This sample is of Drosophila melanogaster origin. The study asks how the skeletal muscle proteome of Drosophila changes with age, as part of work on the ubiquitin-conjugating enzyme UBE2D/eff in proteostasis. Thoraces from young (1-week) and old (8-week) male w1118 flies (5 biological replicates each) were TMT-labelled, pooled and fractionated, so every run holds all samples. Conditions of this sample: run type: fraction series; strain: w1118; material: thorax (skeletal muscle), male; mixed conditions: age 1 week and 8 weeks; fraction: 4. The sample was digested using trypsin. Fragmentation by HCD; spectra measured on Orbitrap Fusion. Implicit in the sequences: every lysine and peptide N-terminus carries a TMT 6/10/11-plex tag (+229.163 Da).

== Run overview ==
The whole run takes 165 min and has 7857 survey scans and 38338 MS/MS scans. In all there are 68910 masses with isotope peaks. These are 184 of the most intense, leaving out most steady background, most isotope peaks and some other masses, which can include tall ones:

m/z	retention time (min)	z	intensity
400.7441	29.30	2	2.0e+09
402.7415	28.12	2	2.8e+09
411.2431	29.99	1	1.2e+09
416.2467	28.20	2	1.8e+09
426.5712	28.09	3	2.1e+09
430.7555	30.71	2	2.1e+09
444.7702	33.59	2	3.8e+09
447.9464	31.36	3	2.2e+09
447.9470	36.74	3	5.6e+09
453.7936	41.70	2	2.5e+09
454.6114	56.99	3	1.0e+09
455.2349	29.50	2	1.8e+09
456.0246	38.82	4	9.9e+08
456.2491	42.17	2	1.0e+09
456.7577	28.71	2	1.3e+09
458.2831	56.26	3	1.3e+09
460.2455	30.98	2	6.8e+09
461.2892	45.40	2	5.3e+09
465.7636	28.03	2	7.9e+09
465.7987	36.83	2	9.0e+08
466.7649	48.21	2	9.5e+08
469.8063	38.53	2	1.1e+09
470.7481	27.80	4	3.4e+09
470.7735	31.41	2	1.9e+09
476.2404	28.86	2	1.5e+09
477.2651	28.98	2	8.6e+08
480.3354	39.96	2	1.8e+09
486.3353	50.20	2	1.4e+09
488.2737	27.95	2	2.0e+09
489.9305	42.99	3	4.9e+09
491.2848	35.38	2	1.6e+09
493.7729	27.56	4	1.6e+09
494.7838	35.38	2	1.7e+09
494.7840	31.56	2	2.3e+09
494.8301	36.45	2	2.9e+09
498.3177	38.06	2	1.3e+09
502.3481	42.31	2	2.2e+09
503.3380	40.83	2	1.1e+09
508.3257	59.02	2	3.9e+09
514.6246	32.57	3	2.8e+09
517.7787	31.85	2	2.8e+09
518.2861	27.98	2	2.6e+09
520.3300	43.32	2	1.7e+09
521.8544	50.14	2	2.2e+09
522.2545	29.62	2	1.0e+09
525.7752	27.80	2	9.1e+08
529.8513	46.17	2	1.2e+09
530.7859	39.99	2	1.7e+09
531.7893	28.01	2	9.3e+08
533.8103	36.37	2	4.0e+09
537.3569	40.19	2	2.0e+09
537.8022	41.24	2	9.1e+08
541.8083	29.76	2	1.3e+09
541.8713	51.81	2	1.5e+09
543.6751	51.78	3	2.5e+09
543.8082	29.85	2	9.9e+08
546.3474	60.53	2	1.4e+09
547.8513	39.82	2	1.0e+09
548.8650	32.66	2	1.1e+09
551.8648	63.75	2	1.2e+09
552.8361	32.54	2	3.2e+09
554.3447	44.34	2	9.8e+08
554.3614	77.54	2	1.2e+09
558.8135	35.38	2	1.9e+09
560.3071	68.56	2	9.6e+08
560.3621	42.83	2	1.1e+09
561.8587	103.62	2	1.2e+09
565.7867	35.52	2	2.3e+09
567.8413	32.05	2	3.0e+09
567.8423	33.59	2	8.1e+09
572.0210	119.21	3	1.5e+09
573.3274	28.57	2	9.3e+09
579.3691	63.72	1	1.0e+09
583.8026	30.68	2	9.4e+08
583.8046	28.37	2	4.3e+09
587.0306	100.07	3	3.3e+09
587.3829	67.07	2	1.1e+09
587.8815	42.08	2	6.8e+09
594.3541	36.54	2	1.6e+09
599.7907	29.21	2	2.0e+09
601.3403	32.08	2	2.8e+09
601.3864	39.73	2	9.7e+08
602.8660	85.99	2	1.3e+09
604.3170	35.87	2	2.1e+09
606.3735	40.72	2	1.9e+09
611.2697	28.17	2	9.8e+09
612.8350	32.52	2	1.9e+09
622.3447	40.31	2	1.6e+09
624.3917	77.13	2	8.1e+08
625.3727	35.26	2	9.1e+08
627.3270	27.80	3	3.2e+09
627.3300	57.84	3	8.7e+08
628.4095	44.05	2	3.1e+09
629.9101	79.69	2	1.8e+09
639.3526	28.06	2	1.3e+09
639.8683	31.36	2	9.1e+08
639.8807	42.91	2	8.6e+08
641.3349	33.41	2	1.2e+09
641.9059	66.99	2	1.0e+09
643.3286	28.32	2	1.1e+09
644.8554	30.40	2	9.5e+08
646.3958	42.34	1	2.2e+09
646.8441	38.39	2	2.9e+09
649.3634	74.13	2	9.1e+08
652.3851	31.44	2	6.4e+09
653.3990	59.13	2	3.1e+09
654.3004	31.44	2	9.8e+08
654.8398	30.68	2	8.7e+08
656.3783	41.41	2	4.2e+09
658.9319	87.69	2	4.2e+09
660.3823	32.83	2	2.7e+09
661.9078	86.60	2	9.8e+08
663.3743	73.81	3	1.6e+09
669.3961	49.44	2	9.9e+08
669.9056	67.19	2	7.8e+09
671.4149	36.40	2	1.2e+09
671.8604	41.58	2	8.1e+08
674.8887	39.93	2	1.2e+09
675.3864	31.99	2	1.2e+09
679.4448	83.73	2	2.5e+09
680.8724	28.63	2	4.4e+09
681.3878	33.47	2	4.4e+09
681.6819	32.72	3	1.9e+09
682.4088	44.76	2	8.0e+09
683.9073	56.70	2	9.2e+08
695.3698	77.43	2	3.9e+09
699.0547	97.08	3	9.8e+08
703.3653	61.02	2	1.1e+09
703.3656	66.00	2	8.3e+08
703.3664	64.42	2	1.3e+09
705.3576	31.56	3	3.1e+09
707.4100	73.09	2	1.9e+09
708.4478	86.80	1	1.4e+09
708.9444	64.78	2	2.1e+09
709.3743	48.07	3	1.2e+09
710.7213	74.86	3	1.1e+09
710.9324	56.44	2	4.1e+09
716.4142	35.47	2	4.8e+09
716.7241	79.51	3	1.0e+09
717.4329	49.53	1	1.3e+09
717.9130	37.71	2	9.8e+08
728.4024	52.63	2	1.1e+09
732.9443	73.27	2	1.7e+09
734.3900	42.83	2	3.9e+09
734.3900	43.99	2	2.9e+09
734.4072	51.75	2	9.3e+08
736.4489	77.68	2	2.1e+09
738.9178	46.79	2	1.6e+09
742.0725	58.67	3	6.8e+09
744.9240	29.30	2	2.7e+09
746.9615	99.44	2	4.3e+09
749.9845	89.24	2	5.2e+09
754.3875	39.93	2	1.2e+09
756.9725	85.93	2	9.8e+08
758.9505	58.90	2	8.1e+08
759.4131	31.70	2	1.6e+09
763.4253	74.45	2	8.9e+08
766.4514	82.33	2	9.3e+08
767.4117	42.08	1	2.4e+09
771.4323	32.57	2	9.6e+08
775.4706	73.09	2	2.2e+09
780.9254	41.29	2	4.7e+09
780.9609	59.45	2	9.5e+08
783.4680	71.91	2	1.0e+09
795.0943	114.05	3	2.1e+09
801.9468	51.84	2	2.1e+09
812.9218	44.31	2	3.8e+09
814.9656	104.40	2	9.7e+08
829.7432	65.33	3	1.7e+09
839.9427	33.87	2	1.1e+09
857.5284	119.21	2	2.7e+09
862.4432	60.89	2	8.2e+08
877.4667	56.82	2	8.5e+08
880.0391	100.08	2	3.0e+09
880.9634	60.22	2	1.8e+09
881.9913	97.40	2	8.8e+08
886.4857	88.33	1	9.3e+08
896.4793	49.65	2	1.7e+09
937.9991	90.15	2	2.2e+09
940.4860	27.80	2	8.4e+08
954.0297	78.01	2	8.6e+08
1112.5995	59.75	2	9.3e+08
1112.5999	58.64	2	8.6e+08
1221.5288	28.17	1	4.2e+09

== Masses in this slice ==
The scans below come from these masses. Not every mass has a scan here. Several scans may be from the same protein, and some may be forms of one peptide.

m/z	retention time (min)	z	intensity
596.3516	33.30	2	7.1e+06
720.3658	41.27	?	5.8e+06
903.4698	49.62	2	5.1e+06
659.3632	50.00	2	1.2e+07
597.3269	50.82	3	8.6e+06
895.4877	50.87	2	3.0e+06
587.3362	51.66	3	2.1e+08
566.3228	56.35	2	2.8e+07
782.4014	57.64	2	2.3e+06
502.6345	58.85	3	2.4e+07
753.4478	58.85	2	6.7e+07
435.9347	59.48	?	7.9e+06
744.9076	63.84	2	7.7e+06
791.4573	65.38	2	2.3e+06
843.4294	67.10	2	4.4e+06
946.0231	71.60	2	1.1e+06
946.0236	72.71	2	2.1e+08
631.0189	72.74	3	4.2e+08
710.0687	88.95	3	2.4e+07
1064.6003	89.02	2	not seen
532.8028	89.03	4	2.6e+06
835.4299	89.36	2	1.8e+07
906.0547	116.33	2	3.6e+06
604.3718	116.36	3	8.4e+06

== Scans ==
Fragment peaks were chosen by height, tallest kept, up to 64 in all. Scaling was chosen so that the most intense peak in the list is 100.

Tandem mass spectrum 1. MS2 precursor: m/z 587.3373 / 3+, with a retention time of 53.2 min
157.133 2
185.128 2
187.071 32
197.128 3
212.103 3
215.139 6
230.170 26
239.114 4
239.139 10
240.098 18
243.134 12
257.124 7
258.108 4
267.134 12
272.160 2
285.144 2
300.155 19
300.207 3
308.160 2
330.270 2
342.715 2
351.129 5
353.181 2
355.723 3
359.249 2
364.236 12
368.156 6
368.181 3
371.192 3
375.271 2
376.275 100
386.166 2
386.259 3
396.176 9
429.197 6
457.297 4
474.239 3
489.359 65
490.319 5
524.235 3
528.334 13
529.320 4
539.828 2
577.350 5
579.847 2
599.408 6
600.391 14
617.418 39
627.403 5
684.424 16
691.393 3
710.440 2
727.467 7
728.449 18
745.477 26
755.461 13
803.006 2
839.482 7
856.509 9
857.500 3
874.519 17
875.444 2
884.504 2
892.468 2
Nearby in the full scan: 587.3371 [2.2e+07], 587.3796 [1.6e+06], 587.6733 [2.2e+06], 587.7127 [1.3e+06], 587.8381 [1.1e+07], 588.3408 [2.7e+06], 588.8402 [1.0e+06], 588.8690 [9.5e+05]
Rank 1: VGAAVGALSNNSNK, probability 99%
Protein: Catenin alpha (alpha-Cat, P35220)
Assignments: 376.275 y1+; 490.319 y2+; 577.350 y3+; 691.393 y4+; 892.468 y6+; 386.259 b2+; 457.297 b3+; 528.334 b4+; 627.403 b5+; 684.424 b6+; 755.461 b7+; 359.249 y1-NH3+; 875.444 y6-NH3+; 599.408 a5+; 727.467 a7+; 272.160 internal-ALS; 230.170 cleaved tag

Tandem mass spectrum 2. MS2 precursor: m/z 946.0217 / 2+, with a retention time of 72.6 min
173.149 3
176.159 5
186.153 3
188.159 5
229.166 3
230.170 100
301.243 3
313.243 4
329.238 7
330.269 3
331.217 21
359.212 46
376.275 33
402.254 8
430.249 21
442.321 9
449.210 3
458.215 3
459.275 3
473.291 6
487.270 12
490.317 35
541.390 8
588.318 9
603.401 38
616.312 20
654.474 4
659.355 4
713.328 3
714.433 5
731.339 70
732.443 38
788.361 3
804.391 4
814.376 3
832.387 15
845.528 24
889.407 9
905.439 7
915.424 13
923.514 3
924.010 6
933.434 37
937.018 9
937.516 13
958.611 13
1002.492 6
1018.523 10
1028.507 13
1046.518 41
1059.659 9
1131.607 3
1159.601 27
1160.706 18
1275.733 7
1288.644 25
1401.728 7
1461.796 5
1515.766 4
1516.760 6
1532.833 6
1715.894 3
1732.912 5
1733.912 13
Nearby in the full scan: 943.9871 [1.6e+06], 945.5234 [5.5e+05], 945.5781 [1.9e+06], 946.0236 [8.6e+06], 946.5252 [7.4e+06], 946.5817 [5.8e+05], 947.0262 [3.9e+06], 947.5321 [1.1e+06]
Rank 1: EAGEDTTLIELNK, probability 99%
Protein: Endoplasmic reticulum transmembrane protein (Dmel\CG13887, Q9W0M4)
Assignments: 376.275 y1+; 490.317 y2+; 603.401 y3+; 732.443 y4+; 845.528 y5+; 958.611 y6+; 1059.659 y7+; 1160.706 y8+; 1275.733 y9+; 1461.796 y11+; 1532.833 y12+; 359.212 b1+; 430.249 b2+; 487.270 b3+; 616.312 b4+; 731.339 b5+; 832.387 b6+; 933.434 b7+; 1046.518 b8+; 1159.601 b9+; 1288.644 b10+; 1401.728 b11+; 1515.766 b12+; 473.291 y2-NH3+; 714.433 y4-H2O+; 713.328 b5-H2O+; 814.376 b6-H2O+; 915.424 b7-H2O+; 1028.507 b8-H2O+; 331.217 a1+; 402.254 a2+; 459.275 a3+; 588.318 a4+; 804.391 a6+; 905.439 a7+; 1018.523 a8+; 1131.607 a9+; 937.018 parent-H2O++; 937.516 parent-NH3++; 230.170 cleaved tag; 1516.760 b12+ M+1

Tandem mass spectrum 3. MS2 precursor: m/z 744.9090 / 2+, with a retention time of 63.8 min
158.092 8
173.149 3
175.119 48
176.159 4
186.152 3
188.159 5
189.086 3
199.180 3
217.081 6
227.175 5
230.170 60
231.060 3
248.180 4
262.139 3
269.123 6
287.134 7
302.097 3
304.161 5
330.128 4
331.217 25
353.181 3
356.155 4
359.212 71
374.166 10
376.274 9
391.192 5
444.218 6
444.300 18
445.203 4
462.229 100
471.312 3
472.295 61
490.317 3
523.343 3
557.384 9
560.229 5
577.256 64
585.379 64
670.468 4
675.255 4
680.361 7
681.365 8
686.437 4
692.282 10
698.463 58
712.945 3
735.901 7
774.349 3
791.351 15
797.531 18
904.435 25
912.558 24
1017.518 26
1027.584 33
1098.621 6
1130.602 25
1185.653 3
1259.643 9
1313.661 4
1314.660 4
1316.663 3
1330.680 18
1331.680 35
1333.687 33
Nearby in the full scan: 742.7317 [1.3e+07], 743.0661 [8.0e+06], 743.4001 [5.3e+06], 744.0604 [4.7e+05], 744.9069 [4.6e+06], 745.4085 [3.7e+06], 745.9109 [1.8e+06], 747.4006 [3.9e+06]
Rank 1: EIILVDDASER, probability 99%
Protein: Polypeptide N-acetylgalactosaminyltransferase 5 (Pgant5, Q6WV17)
Assignments: 175.119 y1+; 304.161 y2+; 391.192 y3+; 462.229 y4+; 577.256 y5+; 692.282 y6+; 791.351 y7+; 904.435 y8+; 1017.518 y9+; 1130.602 y10+; 359.212 b1+; 472.295 b2+; 585.379 b3+; 698.463 b4+; 797.531 b5+; 912.558 b6+; 1027.584 b7+; 1098.621 b8+; 1185.653 b9+; 158.092 y1-NH3+; 287.134 y2-NH3+; 374.166 y3-NH3+; 444.218 y4-H2O+; 445.203 y4-NH3+; 560.229 y5-NH3+; 675.255 y6-NH3+; 331.217 a1+; 444.300 a2+; 557.384 a3+; 670.468 a4+; 735.901 parent-H2O++; 189.086 internal-SE-CO; 199.180 internal-II-CO; 217.081 internal-SE; 227.175 internal-II; 231.060 internal-DD; 302.097 internal-DDA; 330.128 internal-VDD; 230.170 cleaved tag

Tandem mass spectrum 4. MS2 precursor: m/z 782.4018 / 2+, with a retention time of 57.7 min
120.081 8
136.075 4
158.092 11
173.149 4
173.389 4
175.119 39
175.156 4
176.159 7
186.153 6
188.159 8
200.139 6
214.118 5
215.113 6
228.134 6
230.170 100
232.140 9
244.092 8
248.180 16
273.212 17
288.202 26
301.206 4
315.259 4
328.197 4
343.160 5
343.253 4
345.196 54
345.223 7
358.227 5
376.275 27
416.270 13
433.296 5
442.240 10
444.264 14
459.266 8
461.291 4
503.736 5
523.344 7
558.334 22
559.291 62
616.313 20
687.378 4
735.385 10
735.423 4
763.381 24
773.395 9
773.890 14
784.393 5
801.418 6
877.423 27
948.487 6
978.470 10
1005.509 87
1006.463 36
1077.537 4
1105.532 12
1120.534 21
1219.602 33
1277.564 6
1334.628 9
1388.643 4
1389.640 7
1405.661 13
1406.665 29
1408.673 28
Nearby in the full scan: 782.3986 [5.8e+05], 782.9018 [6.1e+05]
Rank 1: DVDGFNEVNIGR, probability 99%
Protein: Bifunctional methylenetetrahydrofolate dehydrogenase/cyclohydrolase, mitochondrial (Nmdmc, Q04448)
Assignments: 175.119 y1+; 232.140 y2+; 345.223 y3+; 459.266 y4+; 558.334 y5+; 687.378 y6+; 801.418 y7+; 948.487 y8+; 1005.509 y9+; 1120.534 y10+; 345.196 b1+; 444.264 b2+; 559.291 b3+; 616.313 b4+; 763.381 b5+; 877.423 b6+; 1006.463 b7+; 1105.532 b8+; 158.092 y1-NH3+; 215.113 y2-NH3+; 328.197 y3-NH3+; 442.240 y4-NH3+; 784.393 y7-NH3+; 416.270 a2+; 735.385 a5+; 978.470 a7+; 1077.537 a8+; 773.395 parent-H2O++; 773.890 parent-NH3++; 200.139 internal-NI-CO; 214.118 internal-VN; 228.134 internal-NI; 244.092 internal-NE; 343.160 internal-NEV; 120.081 imm(F); 230.170 cleaved tag

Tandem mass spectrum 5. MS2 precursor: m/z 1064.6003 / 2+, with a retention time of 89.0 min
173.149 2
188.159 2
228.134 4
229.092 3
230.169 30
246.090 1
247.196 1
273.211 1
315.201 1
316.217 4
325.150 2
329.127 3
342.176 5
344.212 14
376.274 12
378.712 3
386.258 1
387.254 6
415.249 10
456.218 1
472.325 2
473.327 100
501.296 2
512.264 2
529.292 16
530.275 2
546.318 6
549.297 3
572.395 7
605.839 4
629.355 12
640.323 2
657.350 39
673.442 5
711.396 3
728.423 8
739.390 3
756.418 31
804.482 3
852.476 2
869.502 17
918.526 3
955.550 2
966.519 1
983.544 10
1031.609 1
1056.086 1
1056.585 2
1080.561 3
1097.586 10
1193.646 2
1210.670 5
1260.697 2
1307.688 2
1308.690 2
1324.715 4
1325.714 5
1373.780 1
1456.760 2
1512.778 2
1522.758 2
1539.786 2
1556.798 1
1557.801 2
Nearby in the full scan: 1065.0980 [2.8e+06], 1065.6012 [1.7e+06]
Rank 1: NANQVLNNLNMTVPK, probability 99%
Protein: Snustorr, isoform A (snu, Q9VAU1)
Assignments: 376.274 y1+; 473.327 y2+; 572.395 y3+; 673.442 y4+; 804.482 y5+; 918.526 y6+; 1031.609 y7+; 344.212 b1+; 415.249 b2+; 529.292 b3+; 657.350 b4+; 756.418 b5+; 869.502 b6+; 983.544 b7+; 1097.586 b8+; 1210.670 b9+; 1324.715 b10+; 1556.798 b12+; 512.264 b3-NH3+; 640.323 b4-NH3+; 739.390 b5-NH3+; 852.476 b6-NH3+; 966.519 b7-NH3+; 1080.561 b8-NH3+; 1193.646 b9-NH3+; 1307.688 b10-NH3+; 1539.786 b12-NH3+; 316.217 a1+; 387.254 a2+; 501.296 a3+; 629.355 a4+; 728.423 a5+; 955.550 a7+; 1056.086 parent-NH3++; 228.134 internal-QV; 229.092 internal-NN; 246.090 internal-NM; 342.176 internal-NQV; 456.218 internal-NNLN; 230.169 cleaved tag; 1056.585 parent-NH3++ M+1; 1308.690 b10-NH3+ M+1; 1325.714 b10+ M+1; 1557.801 b12+ M+1

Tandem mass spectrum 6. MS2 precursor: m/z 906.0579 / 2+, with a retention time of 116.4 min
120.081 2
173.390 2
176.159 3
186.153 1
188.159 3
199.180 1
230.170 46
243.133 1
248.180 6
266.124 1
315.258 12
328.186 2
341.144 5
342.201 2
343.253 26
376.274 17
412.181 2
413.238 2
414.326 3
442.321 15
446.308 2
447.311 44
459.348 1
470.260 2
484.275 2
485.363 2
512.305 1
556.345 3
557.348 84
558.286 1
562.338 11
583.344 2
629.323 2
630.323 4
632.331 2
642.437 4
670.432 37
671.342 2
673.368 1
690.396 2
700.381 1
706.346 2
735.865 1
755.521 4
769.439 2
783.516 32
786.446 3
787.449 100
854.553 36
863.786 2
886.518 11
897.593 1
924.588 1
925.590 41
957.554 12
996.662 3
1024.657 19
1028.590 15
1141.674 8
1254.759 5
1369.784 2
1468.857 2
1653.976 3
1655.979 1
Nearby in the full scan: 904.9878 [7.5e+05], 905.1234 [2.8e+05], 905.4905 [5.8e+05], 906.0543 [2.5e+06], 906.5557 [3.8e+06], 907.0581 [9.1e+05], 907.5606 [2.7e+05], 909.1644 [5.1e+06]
Rank 1: LVDIIAAVPQDAK, probability 99%
Protein: Elongator complex protein 3 (Elp3, Q9VQZ6)
Assignments: 376.274 y1+; 447.311 y2+; 562.338 y3+; 690.396 y4+; 787.449 y5+; 886.518 y6+; 957.554 y7+; 1028.590 y8+; 1141.674 y9+; 1254.759 y10+; 1369.784 y11+; 1468.857 y12+; 343.253 b1+; 442.321 b2+; 557.348 b3+; 670.432 b4+; 783.516 b5+; 854.553 b6+; 925.590 b7+; 1024.657 b8+; 673.368 y4-NH3+; 769.439 y5-H2O+; 315.258 a1+; 414.326 a2+; 642.437 a4+; 755.521 a5+; 897.593 a7+; 996.662 a8+; 328.186 internal-VDI; 341.144 internal-PQD; 342.201 internal-DII; 412.181 internal-PQDA; 413.238 internal-DIIA; 230.170 cleaved tag

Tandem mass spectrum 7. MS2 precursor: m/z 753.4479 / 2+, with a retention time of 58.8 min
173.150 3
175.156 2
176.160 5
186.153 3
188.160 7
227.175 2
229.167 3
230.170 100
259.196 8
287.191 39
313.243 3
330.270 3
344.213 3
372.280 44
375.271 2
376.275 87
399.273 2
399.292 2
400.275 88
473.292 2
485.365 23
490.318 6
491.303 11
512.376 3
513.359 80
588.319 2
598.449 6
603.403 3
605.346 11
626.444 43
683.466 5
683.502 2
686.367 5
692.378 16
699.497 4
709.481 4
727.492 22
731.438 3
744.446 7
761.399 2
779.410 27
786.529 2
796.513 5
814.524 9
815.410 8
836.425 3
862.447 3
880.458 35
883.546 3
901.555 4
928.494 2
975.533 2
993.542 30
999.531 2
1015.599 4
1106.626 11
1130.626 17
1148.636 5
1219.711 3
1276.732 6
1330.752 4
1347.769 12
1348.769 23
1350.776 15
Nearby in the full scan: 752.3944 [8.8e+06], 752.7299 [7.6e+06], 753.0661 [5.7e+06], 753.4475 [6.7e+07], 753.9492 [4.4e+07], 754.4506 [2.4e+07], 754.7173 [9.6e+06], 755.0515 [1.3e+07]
Rank 1: GLILTSSNDK, probability 99%
Protein: Enoyl-CoA delta isomerase 1, mitochondrial (CG4592, Q6NN20)
Assignments: 376.275 y1+; 491.303 y2+; 605.346 y3+; 692.378 y4+; 779.410 y5+; 880.458 y6+; 993.542 y7+; 1106.626 y8+; 1219.711 y9+; 287.191 b1+; 400.275 b2+; 513.359 b3+; 626.444 b4+; 727.492 b5+; 814.524 b6+; 901.555 b7+; 1015.599 b8+; 1130.626 b9+; 473.292 y2-H2O+; 588.319 y3-NH3+; 761.399 y5-H2O+; 862.447 y6-H2O+; 975.533 y7-H2O+; 709.481 b5-H2O+; 796.513 b6-H2O+; 883.546 b7-H2O+; 259.196 a1+; 372.280 a2+; 485.365 a3+; 598.449 a4+; 699.497 a5+; 786.529 a6+; 744.446 parent-H2O++; 227.175 internal-LI; 230.170 cleaved tag

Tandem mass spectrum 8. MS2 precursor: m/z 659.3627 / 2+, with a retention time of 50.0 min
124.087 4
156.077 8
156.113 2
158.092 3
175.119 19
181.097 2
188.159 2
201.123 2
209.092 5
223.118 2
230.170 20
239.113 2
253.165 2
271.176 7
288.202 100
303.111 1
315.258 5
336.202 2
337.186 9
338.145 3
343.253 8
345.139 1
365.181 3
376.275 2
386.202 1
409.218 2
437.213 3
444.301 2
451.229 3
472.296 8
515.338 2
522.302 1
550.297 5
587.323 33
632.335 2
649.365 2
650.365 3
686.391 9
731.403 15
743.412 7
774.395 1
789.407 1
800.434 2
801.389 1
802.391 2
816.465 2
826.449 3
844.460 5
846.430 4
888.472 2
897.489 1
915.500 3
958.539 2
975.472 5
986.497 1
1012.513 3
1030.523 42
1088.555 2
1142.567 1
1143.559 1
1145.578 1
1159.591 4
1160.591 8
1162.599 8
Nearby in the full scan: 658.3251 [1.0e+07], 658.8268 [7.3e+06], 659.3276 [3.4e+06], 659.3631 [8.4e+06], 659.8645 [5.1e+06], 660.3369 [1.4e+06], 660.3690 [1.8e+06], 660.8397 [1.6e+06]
Rank 1: LEDVGTADIR, probability 99%
Protein: Tyrosine-protein phosphatase non-receptor type 9 (Ptpmeg2, Q9W323)
Assignments: 175.119 y1+; 288.202 y2+; 632.335 y6+; 731.403 y7+; 846.430 y8+; 975.472 y9+; 343.253 b1+; 472.296 b2+; 587.323 b3+; 686.391 b4+; 743.412 b5+; 844.460 b6+; 915.500 b7+; 1030.523 b8+; 158.092 y1-NH3+; 271.176 y2-NH3+; 386.202 y3-NH3+; 826.449 b6-H2O+; 897.489 b7-H2O+; 1012.513 b8-H2O+; 315.258 a1+; 444.301 a2+; 816.465 a6+; 345.139 internal-GTAD; 230.170 cleaved tag

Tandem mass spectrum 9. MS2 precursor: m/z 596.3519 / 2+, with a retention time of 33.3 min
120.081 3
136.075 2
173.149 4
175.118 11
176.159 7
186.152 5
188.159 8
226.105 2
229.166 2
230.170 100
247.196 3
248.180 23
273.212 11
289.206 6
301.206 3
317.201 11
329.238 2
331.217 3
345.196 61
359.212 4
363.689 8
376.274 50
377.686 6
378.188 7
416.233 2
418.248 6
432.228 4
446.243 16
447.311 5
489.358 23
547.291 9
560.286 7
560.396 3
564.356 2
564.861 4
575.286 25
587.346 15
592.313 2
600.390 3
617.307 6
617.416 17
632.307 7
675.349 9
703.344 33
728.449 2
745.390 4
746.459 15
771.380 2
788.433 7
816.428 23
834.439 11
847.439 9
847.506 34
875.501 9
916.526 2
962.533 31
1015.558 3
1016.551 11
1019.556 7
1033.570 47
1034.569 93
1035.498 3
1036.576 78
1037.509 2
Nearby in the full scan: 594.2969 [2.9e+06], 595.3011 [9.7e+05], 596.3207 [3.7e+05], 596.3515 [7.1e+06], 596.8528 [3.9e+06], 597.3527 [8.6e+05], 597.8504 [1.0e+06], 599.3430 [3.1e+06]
Rank 1: DTEGALK, probability 70%; anything else, probability 30%
Assignments: 376.274 y1+; 489.358 y2+; 560.396 y3+; 617.416 y4+; 746.459 y5+; 847.506 y6+; 345.196 b1+; 446.243 b2+; 575.286 b3+; 632.307 b4+; 703.344 b5+; 816.428 b6+; 600.390 y4-NH3+; 728.449 y5-H2O+; 317.201 a1+; 418.248 a2+; 547.291 a3+; 675.349 a5+; 788.433 a6+; 587.346 parent-H2O++; 230.170 cleaved tag

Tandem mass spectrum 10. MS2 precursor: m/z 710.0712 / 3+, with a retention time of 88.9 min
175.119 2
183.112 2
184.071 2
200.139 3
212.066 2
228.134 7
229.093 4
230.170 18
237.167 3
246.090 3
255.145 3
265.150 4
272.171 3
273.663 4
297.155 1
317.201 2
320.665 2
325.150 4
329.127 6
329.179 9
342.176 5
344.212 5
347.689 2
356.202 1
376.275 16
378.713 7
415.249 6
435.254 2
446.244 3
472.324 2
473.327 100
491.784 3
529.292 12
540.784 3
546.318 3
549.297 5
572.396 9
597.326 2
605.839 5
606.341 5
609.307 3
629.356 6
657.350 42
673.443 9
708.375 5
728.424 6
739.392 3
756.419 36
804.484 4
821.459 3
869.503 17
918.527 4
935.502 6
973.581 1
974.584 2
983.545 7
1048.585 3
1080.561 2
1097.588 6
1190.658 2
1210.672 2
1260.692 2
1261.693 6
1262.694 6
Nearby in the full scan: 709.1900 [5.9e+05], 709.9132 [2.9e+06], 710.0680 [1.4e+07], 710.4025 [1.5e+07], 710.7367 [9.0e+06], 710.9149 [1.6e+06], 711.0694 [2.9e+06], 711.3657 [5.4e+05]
Same neutral mass as scan 5, in a different charge state and at about the same time. The peaks in common include scan 5's b8+, b9+, y1+, y2+, y3+, y4+, y5+ and y6+.
Rank 1: NANQVLNNLNMTVPK, probability 99%
Protein: Snustorr, isoform A (snu, Q9VAU1)
Assignments: 376.275 y1+; 473.327 y2+; 237.167 y2++; 572.396 y3+; 673.443 y4+; 804.484 y5+; 918.527 y6+; 344.212 b1+; 415.249 b2+; 529.292 b3+; 657.350 b4+; 756.419 b5+; 869.503 b6+; 983.545 b7+; 1097.588 b8+; 1210.672 b9+; 739.392 b5-NH3+; 1080.561 b8-NH3+; 629.356 a4+; 728.424 a5+; 200.139 internal-QV-CO; 228.134 internal-QV; 229.093 internal-NN; 246.090 internal-NM; 342.176 internal-NQV; 230.170 cleaved tag

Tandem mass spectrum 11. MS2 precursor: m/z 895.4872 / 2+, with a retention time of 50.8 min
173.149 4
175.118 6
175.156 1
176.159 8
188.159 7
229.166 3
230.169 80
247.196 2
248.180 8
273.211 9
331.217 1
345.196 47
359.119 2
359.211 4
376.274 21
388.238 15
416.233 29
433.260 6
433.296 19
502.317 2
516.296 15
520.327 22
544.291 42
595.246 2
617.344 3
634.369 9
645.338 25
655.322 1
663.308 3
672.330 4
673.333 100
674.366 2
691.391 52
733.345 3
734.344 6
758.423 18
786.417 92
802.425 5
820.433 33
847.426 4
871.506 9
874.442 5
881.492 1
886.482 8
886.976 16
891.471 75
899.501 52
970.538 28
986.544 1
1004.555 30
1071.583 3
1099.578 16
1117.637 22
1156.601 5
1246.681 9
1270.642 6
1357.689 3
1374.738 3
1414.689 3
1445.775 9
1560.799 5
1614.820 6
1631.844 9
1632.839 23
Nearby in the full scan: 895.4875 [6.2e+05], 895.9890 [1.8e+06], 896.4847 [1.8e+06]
Rank 1: DAQELIAEGNSGK, probability 99%
Protein: Ribosome quality control complex subunit NEMF homolog (Clbn, Q9VBX1)
Assignments: 376.274 y1+; 433.296 y2+; 520.327 y3+; 634.369 y4+; 691.391 y5+; 820.433 y6+; 891.471 y7+; 1004.555 y8+; 1117.637 y9+; 1246.681 y10+; 1374.738 y11+; 1445.775 y12+; 345.196 b1+; 416.233 b2+; 544.291 b3+; 673.333 b4+; 786.417 b5+; 899.501 b6+; 970.538 b7+; 1099.578 b8+; 1156.601 b9+; 1270.642 b10+; 1414.689 b12+; 502.317 y3-H2O+; 617.344 y4-NH3+; 674.366 y5-NH3+; 802.425 y6-H2O+; 874.442 y7-NH3+; 986.544 y8-H2O+; 655.322 b4-H2O+; 881.492 b6-H2O+; 388.238 a2+; 516.296 a3+; 645.338 a4+; 758.423 a5+; 871.506 a6+; 1071.583 a8+; 886.482 parent-H2O++; 886.976 parent-NH3++; 230.169 cleaved tag

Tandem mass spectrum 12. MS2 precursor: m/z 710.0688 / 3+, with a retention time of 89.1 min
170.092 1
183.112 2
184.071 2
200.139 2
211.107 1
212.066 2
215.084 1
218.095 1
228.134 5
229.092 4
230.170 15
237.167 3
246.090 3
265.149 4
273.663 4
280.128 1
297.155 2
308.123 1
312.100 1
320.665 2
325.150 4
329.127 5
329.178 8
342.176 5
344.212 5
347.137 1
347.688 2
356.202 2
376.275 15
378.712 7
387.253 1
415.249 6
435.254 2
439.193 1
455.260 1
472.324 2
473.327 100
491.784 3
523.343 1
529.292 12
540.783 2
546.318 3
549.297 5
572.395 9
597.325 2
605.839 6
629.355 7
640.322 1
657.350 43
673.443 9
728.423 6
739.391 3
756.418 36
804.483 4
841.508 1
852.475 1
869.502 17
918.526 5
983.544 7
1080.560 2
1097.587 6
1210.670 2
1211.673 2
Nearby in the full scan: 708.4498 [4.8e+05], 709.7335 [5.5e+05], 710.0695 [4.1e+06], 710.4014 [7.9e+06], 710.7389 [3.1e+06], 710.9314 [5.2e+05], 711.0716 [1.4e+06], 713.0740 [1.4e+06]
The same neutral mass as scan 5, at another charge and at about the same time. Shared peaks include scan 5's b8+, b9+, y1+, y2+, y3+, y4+, y5+ and y6+.
Rank 1: NANQVLNNLNMTVPK, probability 99%
Protein: Snustorr, isoform A (snu, Q9VAU1)
Assignments: 376.275 y1+; 473.327 y2+; 237.167 y2++; 572.395 y3+; 673.443 y4+; 804.483 y5+; 918.526 y6+; 344.212 b1+; 415.249 b2+; 529.292 b3+; 657.350 b4+; 756.418 b5+; 869.502 b6+; 983.544 b7+; 1097.587 b8+; 1210.670 b9+; 640.322 b4-NH3+; 739.391 b5-NH3+; 852.475 b6-NH3+; 1080.560 b8-NH3+; 387.253 a2+; 629.355 a4+; 728.423 a5+; 841.508 a6+; 200.139 internal-QV-CO; 218.095 internal-NM-CO; 228.134 internal-QV; 229.092 internal-NN; 246.090 internal-NM; 329.127 internal-NMT-H2O; 342.176 internal-NQV; 347.137 internal-NMT; 455.260 internal-NQVL; 230.170 cleaved tag; 1211.673 b9+ M+1

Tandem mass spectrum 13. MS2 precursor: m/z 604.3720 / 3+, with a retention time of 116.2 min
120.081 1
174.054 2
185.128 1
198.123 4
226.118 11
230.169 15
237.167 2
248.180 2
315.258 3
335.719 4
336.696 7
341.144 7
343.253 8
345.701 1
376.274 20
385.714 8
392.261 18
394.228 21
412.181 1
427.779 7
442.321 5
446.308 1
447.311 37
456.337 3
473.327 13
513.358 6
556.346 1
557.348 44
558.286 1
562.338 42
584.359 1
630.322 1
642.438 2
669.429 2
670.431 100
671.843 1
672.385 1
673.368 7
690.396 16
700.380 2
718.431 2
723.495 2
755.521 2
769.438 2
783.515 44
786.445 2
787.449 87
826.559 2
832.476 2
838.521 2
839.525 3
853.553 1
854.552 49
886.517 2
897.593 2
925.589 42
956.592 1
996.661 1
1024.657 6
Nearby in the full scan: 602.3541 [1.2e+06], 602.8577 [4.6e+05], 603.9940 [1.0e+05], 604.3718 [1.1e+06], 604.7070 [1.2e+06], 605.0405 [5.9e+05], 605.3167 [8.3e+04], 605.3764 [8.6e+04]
Same neutral mass as scan 6, at another charge and at about the same time. Shared peaks include scan 6's b7+, b8+, y1+, y2+, y3+, y4+, y5+ and y6+.
Rank 1: LVDIIAAVPQDAK, probability 99%
Protein: Elongator complex protein 3 (Elp3, Q9VQZ6)
Assignments: 376.274 y1+; 447.311 y2+; 562.338 y3+; 690.396 y4+; 345.701 y4++; 787.449 y5+; 394.228 y5++; 886.517 y6+; 343.253 b1+; 442.321 b2+; 557.348 b3+; 670.431 b4+; 783.515 b5+; 854.552 b6+; 925.589 b7+; 1024.657 b8+; 672.385 y4-H2O+; 673.368 y4-NH3+; 336.696 y4-H2O++; 769.438 y5-H2O+; 385.714 y5-NH3++; 315.258 a1+; 642.438 a4+; 755.521 a5+; 826.559 a6+; 897.593 a7+; 996.661 a8+; 185.128 internal-IA; 198.123 internal-PQ-CO; 226.118 internal-PQ; 341.144 internal-PQD; 412.181 internal-PQDA; 230.169 cleaved tag

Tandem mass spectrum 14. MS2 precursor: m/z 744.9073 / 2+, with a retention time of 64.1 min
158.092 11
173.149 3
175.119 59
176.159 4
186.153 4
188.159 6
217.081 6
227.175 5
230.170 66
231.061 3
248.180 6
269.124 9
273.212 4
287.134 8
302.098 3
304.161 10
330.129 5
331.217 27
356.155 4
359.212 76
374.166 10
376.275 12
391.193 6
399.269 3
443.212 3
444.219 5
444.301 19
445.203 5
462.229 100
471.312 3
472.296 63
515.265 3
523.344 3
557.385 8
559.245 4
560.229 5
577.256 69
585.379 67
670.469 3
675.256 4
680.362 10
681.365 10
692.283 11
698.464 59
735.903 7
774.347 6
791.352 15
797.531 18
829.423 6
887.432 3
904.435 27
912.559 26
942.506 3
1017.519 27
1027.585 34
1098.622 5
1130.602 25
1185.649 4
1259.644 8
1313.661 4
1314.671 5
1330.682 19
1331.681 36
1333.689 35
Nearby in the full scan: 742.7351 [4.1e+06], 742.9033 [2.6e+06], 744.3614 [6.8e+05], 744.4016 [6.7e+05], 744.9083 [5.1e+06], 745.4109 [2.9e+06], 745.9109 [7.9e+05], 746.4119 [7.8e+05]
Same precursor as scan 3 and at about the same time. Shared peaks include scan 3's y3+, y4+, y5+, y6+, y7+, y8+, y9+ and y10+.
Rank 1: EIILVDDASER, probability 99%
Protein: Polypeptide N-acetylgalactosaminyltransferase 5 (Pgant5, Q6WV17)
Assignments: 175.119 y1+; 304.161 y2+; 391.193 y3+; 462.229 y4+; 577.256 y5+; 692.283 y6+; 791.352 y7+; 904.435 y8+; 1017.519 y9+; 1130.602 y10+; 359.212 b1+; 472.296 b2+; 585.379 b3+; 698.464 b4+; 797.531 b5+; 912.559 b6+; 1027.585 b7+; 1098.622 b8+; 1185.649 b9+; 158.092 y1-NH3+; 287.134 y2-NH3+; 374.166 y3-NH3+; 444.219 y4-H2O+; 445.203 y4-NH3+; 559.245 y5-H2O+; 560.229 y5-NH3+; 675.256 y6-NH3+; 331.217 a1+; 444.301 a2+; 557.385 a3+; 670.469 a4+; 735.903 parent-H2O++; 217.081 internal-SE; 227.175 internal-II; 231.061 internal-DD; 302.098 internal-DDA; 330.129 internal-VDD; 443.212 internal-LVDD; 230.170 cleaved tag

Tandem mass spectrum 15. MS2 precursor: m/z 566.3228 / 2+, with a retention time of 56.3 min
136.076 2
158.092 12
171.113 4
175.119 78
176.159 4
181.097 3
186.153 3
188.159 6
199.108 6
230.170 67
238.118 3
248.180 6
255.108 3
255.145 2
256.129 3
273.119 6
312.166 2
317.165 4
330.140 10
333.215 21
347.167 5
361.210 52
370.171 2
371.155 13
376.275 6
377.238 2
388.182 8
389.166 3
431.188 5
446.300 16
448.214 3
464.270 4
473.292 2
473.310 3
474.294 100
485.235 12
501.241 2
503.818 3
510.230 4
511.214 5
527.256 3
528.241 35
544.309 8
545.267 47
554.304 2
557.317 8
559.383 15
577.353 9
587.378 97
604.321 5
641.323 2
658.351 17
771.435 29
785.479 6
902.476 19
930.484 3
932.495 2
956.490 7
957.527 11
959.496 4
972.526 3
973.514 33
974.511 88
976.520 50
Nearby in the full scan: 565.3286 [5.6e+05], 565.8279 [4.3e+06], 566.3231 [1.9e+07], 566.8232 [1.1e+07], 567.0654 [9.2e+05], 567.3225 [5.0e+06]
Rank 1: MLIPTGDR, probability 99%
Protein: GH21475p (Spn77Bc, Q9VPH9)
Assignments: 175.119 y1+; 347.167 y3+; 448.214 y4+; 545.267 y5+; 658.351 y6+; 771.435 y7+; 361.210 b1+; 474.294 b2+; 587.378 b3+; 785.479 b5+; 957.527 b7+; 158.092 y1-NH3+; 273.119 y2-NH3+; 330.140 y3-NH3+; 431.188 y4-NH3+; 527.256 y5-H2O+; 528.241 y5-NH3+; 641.323 y6-NH3+; 333.215 a1+; 446.300 a2+; 559.383 a3+; 557.317 parent-H2O++; 171.113 internal-PT-CO; 181.097 internal-PT-H2O; 199.108 internal-PT; 238.118 internal-PTG-H2O; 256.129 internal-PTG; 371.155 internal-PTGD; 230.170 cleaved tag

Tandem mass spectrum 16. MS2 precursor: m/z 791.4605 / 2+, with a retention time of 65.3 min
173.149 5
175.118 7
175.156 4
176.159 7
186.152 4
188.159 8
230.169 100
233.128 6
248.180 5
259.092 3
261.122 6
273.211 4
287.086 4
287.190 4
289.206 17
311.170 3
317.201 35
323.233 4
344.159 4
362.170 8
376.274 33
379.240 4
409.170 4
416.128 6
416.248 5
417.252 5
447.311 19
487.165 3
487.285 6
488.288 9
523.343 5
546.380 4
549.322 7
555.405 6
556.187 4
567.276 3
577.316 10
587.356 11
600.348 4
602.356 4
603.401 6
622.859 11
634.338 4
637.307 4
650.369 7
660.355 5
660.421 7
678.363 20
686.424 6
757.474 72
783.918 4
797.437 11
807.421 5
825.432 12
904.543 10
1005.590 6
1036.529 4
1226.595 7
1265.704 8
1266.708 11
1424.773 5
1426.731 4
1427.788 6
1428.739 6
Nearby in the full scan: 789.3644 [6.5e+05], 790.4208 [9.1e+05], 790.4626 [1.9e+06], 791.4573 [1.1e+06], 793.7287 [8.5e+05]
Rank 1: SPYTFPGGVAK, probability 90%
Protein: Polypeptide N-acetylgalactosaminyltransferase 5 (Pgant5, Q6WV17)
Assignments: 376.274 y1+; 447.311 y2+; 546.380 y3+; 603.401 y4+; 660.421 y5+; 757.474 y6+; 379.240 y6++; 904.543 y7+; 1005.590 y8+; 1265.704 y10+; 317.201 b1+; 577.316 b3+; 678.363 b4+; 825.432 b5+; 1036.529 b8+; 660.355 b4-H2O+; 807.421 b5-H2O+; 289.206 a1+; 549.322 a3+; 650.369 a4+; 797.437 a5+; 233.128 internal-PY-CO; 261.122 internal-PY; 311.170 internal-PGGV; 344.159 internal-PYT-H2O; 362.170 internal-PYT; 230.169 cleaved tag; 1266.708 y10+ M+1

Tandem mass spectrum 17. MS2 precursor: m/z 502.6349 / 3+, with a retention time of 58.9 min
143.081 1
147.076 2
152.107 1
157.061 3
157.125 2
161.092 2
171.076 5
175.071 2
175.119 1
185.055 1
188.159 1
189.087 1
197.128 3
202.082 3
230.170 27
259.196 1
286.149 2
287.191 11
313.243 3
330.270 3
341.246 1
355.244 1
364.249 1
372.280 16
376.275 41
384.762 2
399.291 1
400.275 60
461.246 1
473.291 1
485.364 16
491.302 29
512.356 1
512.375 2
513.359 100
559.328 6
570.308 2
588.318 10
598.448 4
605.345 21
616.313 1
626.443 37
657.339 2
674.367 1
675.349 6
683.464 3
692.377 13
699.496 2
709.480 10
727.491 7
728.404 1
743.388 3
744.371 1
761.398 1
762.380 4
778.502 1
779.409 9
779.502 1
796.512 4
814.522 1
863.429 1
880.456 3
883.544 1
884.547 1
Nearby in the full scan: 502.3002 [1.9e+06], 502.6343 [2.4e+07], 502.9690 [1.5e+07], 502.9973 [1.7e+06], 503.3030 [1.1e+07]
The same neutral mass as scan 7, in a different charge state and at about the same time. Shared peaks include that scan's b5+, b6+, y1+, y2+, y3+, y4+, y5+ and y6+.
Rank 1: GLILTSSNDK, probability 99%
Protein: Enoyl-CoA delta isomerase 1, mitochondrial (CG4592, Q6NN20)
Assignments: 376.275 y1+; 491.302 y2+; 605.345 y3+; 692.377 y4+; 779.409 y5+; 880.456 y6+; 287.191 b1+; 400.275 b2+; 513.359 b3+; 626.443 b4+; 727.491 b5+; 814.522 b6+; 473.291 y2-H2O+; 588.318 y3-NH3+; 674.367 y4-H2O+; 675.349 y4-NH3+; 761.398 y5-H2O+; 762.380 y5-NH3+; 863.429 y6-NH3+; 709.480 b5-H2O+; 796.512 b6-H2O+; 883.544 b7-H2O+; 259.196 a1+; 372.280 a2+; 485.364 a3+; 598.448 a4+; 699.496 a5+; 147.076 internal-SS-CO; 157.061 internal-SS-H2O; 161.092 internal-TS-CO; 171.076 internal-TS-H2O; 175.071 internal-SS; 189.087 internal-TS; 202.082 internal-SN; 230.170 cleaved tag; 884.547 b7-H2O+ M+1

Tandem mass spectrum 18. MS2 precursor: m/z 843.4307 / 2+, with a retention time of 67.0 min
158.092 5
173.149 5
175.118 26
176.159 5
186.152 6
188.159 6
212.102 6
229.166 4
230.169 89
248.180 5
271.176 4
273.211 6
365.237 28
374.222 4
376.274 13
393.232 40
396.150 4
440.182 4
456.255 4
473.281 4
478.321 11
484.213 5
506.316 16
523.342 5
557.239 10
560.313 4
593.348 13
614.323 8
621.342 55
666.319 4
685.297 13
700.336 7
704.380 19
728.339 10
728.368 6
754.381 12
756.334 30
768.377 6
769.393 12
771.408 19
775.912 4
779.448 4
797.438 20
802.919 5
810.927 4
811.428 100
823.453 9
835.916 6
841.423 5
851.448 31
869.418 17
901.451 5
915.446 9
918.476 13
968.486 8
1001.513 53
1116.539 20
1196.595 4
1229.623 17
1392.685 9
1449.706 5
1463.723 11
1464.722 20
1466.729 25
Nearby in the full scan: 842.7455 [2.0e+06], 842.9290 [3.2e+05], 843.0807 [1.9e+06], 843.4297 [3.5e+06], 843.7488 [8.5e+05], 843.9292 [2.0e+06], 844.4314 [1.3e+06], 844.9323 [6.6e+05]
Rank 1: YIDM(+15.99)FPNSNALR, probability 99%
Protein: SD16468p2 (CG4975-RB, Q8MRX2)
Assignments: 175.118 y1+; 473.281 y4+; 560.313 y5+; 771.408 y7+; 918.476 y8+; 393.232 b1+; 506.316 b2+; 621.342 b3+; 768.377 b4+; 915.446 b5+; 158.092 y1-NH3+; 271.176 y2-NH3+; 456.255 y4-NH3+; 754.381 y7-NH3+; 901.451 y8-NH3+; 1001.513 y9-CH4SO+; 1116.539 y10-CH4SO+; 1229.623 y11-CH4SO+; 704.380 b4-CH4SO+; 851.448 b5-CH4SO+; 365.237 a1+; 478.321 a2+; 593.348 a3+; 811.428 parent-CH4SO++; 484.213 internal-PNSNA; 230.169 cleaved tag

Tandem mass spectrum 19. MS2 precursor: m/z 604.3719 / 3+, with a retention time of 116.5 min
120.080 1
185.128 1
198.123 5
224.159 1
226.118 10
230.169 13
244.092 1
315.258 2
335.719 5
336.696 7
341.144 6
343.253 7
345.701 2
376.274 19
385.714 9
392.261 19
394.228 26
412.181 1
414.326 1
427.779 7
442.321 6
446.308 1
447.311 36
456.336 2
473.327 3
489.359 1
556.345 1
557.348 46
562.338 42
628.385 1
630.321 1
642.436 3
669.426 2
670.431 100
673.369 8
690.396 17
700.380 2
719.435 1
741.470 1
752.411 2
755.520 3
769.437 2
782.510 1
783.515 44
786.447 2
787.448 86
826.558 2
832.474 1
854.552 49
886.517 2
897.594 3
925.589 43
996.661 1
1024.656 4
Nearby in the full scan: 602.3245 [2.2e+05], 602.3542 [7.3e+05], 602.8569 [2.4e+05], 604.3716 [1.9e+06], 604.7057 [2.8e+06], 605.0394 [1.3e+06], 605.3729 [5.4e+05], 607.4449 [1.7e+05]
The same precursor as scan 13 and at about the same time. Recurring here: that scan's y1+, y2+, y3+, y4+, y4++, y5+, y5++ and y6+.
Rank 1: LVDIIAAVPQDAK, probability 99%
Protein: Elongator complex protein 3 (Elp3, Q9VQZ6)
Assignments: 376.274 y1+; 447.311 y2+; 224.159 y2++; 562.338 y3+; 690.396 y4+; 345.701 y4++; 787.448 y5+; 394.228 y5++; 886.517 y6+; 343.253 b1+; 442.321 b2+; 557.348 b3+; 670.431 b4+; 783.515 b5+; 854.552 b6+; 925.589 b7+; 1024.656 b8+; 673.369 y4-NH3+; 336.696 y4-H2O++; 769.437 y5-H2O+; 385.714 y5-NH3++; 315.258 a1+; 414.326 a2+; 642.436 a4+; 755.520 a5+; 826.558 a6+; 897.594 a7+; 996.661 a8+; 185.128 internal-IA; 198.123 internal-PQ-CO; 226.118 internal-PQ; 244.092 internal-QD; 341.144 internal-PQD; 412.181 internal-PQDA; 230.169 cleaved tag

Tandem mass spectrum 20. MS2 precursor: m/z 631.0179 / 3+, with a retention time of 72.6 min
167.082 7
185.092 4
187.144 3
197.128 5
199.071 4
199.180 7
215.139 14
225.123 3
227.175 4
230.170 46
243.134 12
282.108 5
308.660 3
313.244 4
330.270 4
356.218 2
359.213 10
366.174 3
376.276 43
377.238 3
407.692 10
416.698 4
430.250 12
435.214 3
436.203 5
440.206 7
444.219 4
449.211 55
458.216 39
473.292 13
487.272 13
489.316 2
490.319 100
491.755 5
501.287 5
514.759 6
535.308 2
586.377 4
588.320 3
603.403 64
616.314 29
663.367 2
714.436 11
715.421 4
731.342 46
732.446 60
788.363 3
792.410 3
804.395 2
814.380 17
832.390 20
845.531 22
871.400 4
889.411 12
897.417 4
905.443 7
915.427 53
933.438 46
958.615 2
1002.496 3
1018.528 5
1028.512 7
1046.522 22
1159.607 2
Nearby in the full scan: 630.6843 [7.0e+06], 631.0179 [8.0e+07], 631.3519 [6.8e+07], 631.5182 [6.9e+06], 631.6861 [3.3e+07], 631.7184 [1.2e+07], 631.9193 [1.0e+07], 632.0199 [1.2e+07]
The same neutral mass as scan 2, in a different charge state and at about the same time. The peaks in common include that scan's b8+, b9+, y1+, y2+, y3+, y4+, y5+ and y6+.
Rank 1: EAGEDTTLIELNK, probability 99%
Protein: Endoplasmic reticulum transmembrane protein (Dmel\CG13887, Q9W0M4)
Assignments: 376.276 y1+; 490.319 y2+; 603.403 y3+; 732.446 y4+; 845.531 y5+; 958.615 y6+; 359.213 b1+; 430.250 b2+; 487.272 b3+; 616.314 b4+; 731.342 b5+; 832.390 b6+; 933.438 b7+; 1046.522 b8+; 1159.607 b9+; 473.292 y2-NH3+; 586.377 y3-NH3+; 714.436 y4-H2O+; 715.421 y4-NH3+; 814.380 b6-H2O+; 915.427 b7-H2O+; 1028.512 b8-H2O+; 588.320 a4+; 804.395 a6+; 905.443 a7+; 1018.528 a8+; 187.144 internal-TL-CO; 197.128 internal-TL-H2O; 199.180 internal-LI-CO; 215.139 internal-TL; 225.123 internal-IE-H2O; 227.175 internal-LI; 243.134 internal-IE; 356.218 internal-LIE; 230.170 cleaved tag

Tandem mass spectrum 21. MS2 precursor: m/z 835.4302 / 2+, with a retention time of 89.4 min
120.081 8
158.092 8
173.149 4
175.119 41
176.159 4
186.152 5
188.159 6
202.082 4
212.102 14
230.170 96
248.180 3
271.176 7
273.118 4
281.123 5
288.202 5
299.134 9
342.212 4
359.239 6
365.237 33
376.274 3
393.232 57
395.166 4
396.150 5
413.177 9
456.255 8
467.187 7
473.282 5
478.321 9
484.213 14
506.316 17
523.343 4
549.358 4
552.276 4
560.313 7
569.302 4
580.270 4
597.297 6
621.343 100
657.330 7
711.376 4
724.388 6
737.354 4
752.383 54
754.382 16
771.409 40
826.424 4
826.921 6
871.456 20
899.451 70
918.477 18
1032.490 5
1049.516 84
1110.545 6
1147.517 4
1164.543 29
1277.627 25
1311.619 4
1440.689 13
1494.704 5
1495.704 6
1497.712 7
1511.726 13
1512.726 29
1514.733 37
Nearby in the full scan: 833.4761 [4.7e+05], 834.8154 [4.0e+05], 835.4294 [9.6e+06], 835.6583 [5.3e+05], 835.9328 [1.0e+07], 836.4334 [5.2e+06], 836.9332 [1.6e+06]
Against scan 18, the neutral mass is about 16.00 Da lighter. Recurring here: scan 18's b1+, b2+, b3+, y1+, y4+, y5+, y7+ and y8+. Shifted by that mass: scan 18's b4+ to 752.383, b5+ to 899.451.
Rank 1: YIDMFPNSNALR, probability 99%
Protein: SD16468p2 (CG4975-RB, Q8MRX2)
Assignments: 175.119 y1+; 288.202 y2+; 359.239 y3+; 473.282 y4+; 560.313 y5+; 771.409 y7+; 918.477 y8+; 1049.516 y9+; 1164.543 y10+; 1277.627 y11+; 393.232 b1+; 506.316 b2+; 621.343 b3+; 752.383 b4+; 899.451 b5+; 1110.545 b7+; 1311.619 b9+; 158.092 y1-NH3+; 271.176 y2-NH3+; 342.212 y3-NH3+; 456.255 y4-NH3+; 657.330 y6-NH3+; 754.382 y7-NH3+; 1032.490 y9-NH3+; 1147.517 y10-NH3+; 365.237 a1+; 478.321 a2+; 724.388 a4+; 871.456 a5+; 826.424 parent-H2O++; 826.921 parent-NH3++; 202.082 internal-NS; 212.102 internal-PN; 273.118 internal-SNA; 281.123 internal-PNS-H2O; 299.134 internal-PNS; 413.177 internal-PNSN; 484.213 internal-PNSNA; 597.297 internal-PNSNAL; 120.081 imm(F); 230.170 cleaved tag

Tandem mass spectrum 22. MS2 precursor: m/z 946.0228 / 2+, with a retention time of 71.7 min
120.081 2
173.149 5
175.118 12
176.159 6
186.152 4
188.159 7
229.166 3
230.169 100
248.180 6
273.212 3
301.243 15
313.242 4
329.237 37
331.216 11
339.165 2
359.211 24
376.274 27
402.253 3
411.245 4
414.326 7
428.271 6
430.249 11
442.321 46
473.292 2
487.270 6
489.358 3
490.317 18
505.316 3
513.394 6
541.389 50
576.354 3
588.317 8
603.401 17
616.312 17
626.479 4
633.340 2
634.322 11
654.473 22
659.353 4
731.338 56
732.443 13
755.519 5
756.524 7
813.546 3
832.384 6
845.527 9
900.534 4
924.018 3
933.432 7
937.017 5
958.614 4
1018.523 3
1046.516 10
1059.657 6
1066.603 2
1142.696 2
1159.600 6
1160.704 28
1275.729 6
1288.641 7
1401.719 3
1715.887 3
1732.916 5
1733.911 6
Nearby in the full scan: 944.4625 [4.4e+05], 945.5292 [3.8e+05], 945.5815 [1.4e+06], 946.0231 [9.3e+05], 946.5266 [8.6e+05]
Same neutral mass as scan 20, at another charge. Shared peaks include that scan's b8+, b9+, y1+, y2+, y3+, y4+, y5+ and y6+.
Rank 1: EAGEDTTLIELNK, probability 99%
Protein: Endoplasmic reticulum transmembrane protein (Dmel\CG13887, Q9W0M4)
Assignments: 376.274 y1+; 490.317 y2+; 603.401 y3+; 732.443 y4+; 845.527 y5+; 958.614 y6+; 1059.657 y7+; 1160.704 y8+; 1275.729 y9+; 359.211 b1+; 430.249 b2+; 487.270 b3+; 616.312 b4+; 731.338 b5+; 832.384 b6+; 933.432 b7+; 1046.516 b8+; 1159.600 b9+; 1288.641 b10+; 1401.719 b11+; 473.292 y2-NH3+; 1142.696 y8-H2O+; 331.216 a1+; 402.253 a2+; 588.317 a4+; 1018.523 a8+; 937.017 parent-H2O++; 230.169 cleaved tag

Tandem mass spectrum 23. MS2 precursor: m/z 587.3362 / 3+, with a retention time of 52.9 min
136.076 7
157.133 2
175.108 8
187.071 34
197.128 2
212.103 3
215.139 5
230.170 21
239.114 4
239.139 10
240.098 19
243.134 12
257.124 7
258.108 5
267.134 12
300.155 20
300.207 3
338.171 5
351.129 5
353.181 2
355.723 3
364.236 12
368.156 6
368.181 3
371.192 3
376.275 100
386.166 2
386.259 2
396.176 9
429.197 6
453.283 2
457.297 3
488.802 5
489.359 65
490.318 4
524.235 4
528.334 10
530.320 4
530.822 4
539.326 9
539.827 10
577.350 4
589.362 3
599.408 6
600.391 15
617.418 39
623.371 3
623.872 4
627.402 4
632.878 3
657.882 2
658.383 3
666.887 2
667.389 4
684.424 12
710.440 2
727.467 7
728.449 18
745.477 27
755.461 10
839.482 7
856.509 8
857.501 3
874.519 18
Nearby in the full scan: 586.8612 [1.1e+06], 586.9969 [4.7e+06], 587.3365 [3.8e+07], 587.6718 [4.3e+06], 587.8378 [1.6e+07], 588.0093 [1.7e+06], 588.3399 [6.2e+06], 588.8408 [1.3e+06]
The same precursor as scan 1 and at about the same time. The peaks in common include that scan's b3+, b4+, b5+, b6+, b7+, y1+, y2+ and y3+.
Rank 1: VGAAVGALSNNSNK, probability 90%
Protein: Catenin alpha (alpha-Cat, P35220)
Assignments: 376.275 y1+; 490.318 y2+; 577.350 y3+; 386.259 b2+; 457.297 b3+; 528.334 b4+; 627.402 b5+; 684.424 b6+; 755.461 b7+; 599.408 a5+; 727.467 a7+; 230.170 cleaved tag

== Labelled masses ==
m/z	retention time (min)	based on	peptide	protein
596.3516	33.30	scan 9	DTEGALK (uncertain)	-
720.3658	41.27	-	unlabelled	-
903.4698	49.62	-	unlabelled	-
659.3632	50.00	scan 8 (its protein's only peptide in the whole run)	LEDVGTADIR	Ptpmeg2 (rests on one peptide)
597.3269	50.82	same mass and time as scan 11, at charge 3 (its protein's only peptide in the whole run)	DAQELIAEGNSGK	Clbn (rests on one peptide)
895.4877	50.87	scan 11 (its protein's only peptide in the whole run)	DAQELIAEGNSGK	Clbn (rests on one peptide)
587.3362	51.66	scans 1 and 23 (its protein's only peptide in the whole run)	VGAAVGALSNNSNK	alpha-Cat (rests on one peptide)
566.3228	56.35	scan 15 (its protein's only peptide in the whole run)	MLIPTGDR	Spn77Bc (rests on one peptide)
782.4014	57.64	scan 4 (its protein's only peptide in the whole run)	DVDGFNEVNIGR	Nmdmc (rests on one peptide)
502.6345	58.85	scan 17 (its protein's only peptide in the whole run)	GLILTSSNDK	Enoyl-CoA delta isomerase 1, mitochondrial (Q6NN20) (rests on one peptide)
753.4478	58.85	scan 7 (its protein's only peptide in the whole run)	GLILTSSNDK	Enoyl-CoA delta isomerase 1, mitochondrial (Q6NN20) (rests on one peptide)
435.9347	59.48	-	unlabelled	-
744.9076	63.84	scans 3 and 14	EIILVDDASER	Pgant5
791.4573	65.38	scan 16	SPYTFPGGVAK	Pgant5
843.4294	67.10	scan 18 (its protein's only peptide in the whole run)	YIDM(+15.99)FPNSNALR	SD16468p2 (Q8MRX2) (rests on one peptide)
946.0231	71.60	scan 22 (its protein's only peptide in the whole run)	EAGEDTTLIELNK	Endoplasmic reticulum transmembrane protein (Q9W0M4) (rests on one peptide)
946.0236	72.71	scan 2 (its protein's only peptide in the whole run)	EAGEDTTLIELNK	Endoplasmic reticulum transmembrane protein (Q9W0M4) (rests on one peptide)
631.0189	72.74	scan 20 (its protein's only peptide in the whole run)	EAGEDTTLIELNK	Endoplasmic reticulum transmembrane protein (Q9W0M4) (rests on one peptide)
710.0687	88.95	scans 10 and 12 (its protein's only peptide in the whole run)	NANQVLNNLNMTVPK	snu (rests on one peptide)
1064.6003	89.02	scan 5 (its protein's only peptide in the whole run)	NANQVLNNLNMTVPK	snu (rests on one peptide)
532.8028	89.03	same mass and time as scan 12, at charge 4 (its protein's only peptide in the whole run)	NANQVLNNLNMTVPK	snu (rests on one peptide)
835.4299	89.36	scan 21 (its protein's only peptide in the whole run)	YIDMFPNSNALR	SD16468p2 (Q8MRX2) (rests on one peptide)
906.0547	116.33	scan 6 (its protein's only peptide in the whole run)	LVDIIAAVPQDAK	Elp3 (rests on one peptide)
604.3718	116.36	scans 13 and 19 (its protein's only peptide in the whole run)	LVDIIAAVPQDAK	Elp3 (rests on one peptide)

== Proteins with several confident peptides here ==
- Scans 3, 14 and 16: 2 peptides of Polypeptide N-acetylgalactosaminyltransferase 5 (Pgant5, Q6WV17). These scans cover residues 221-231 and 421-431 of its 630 residues.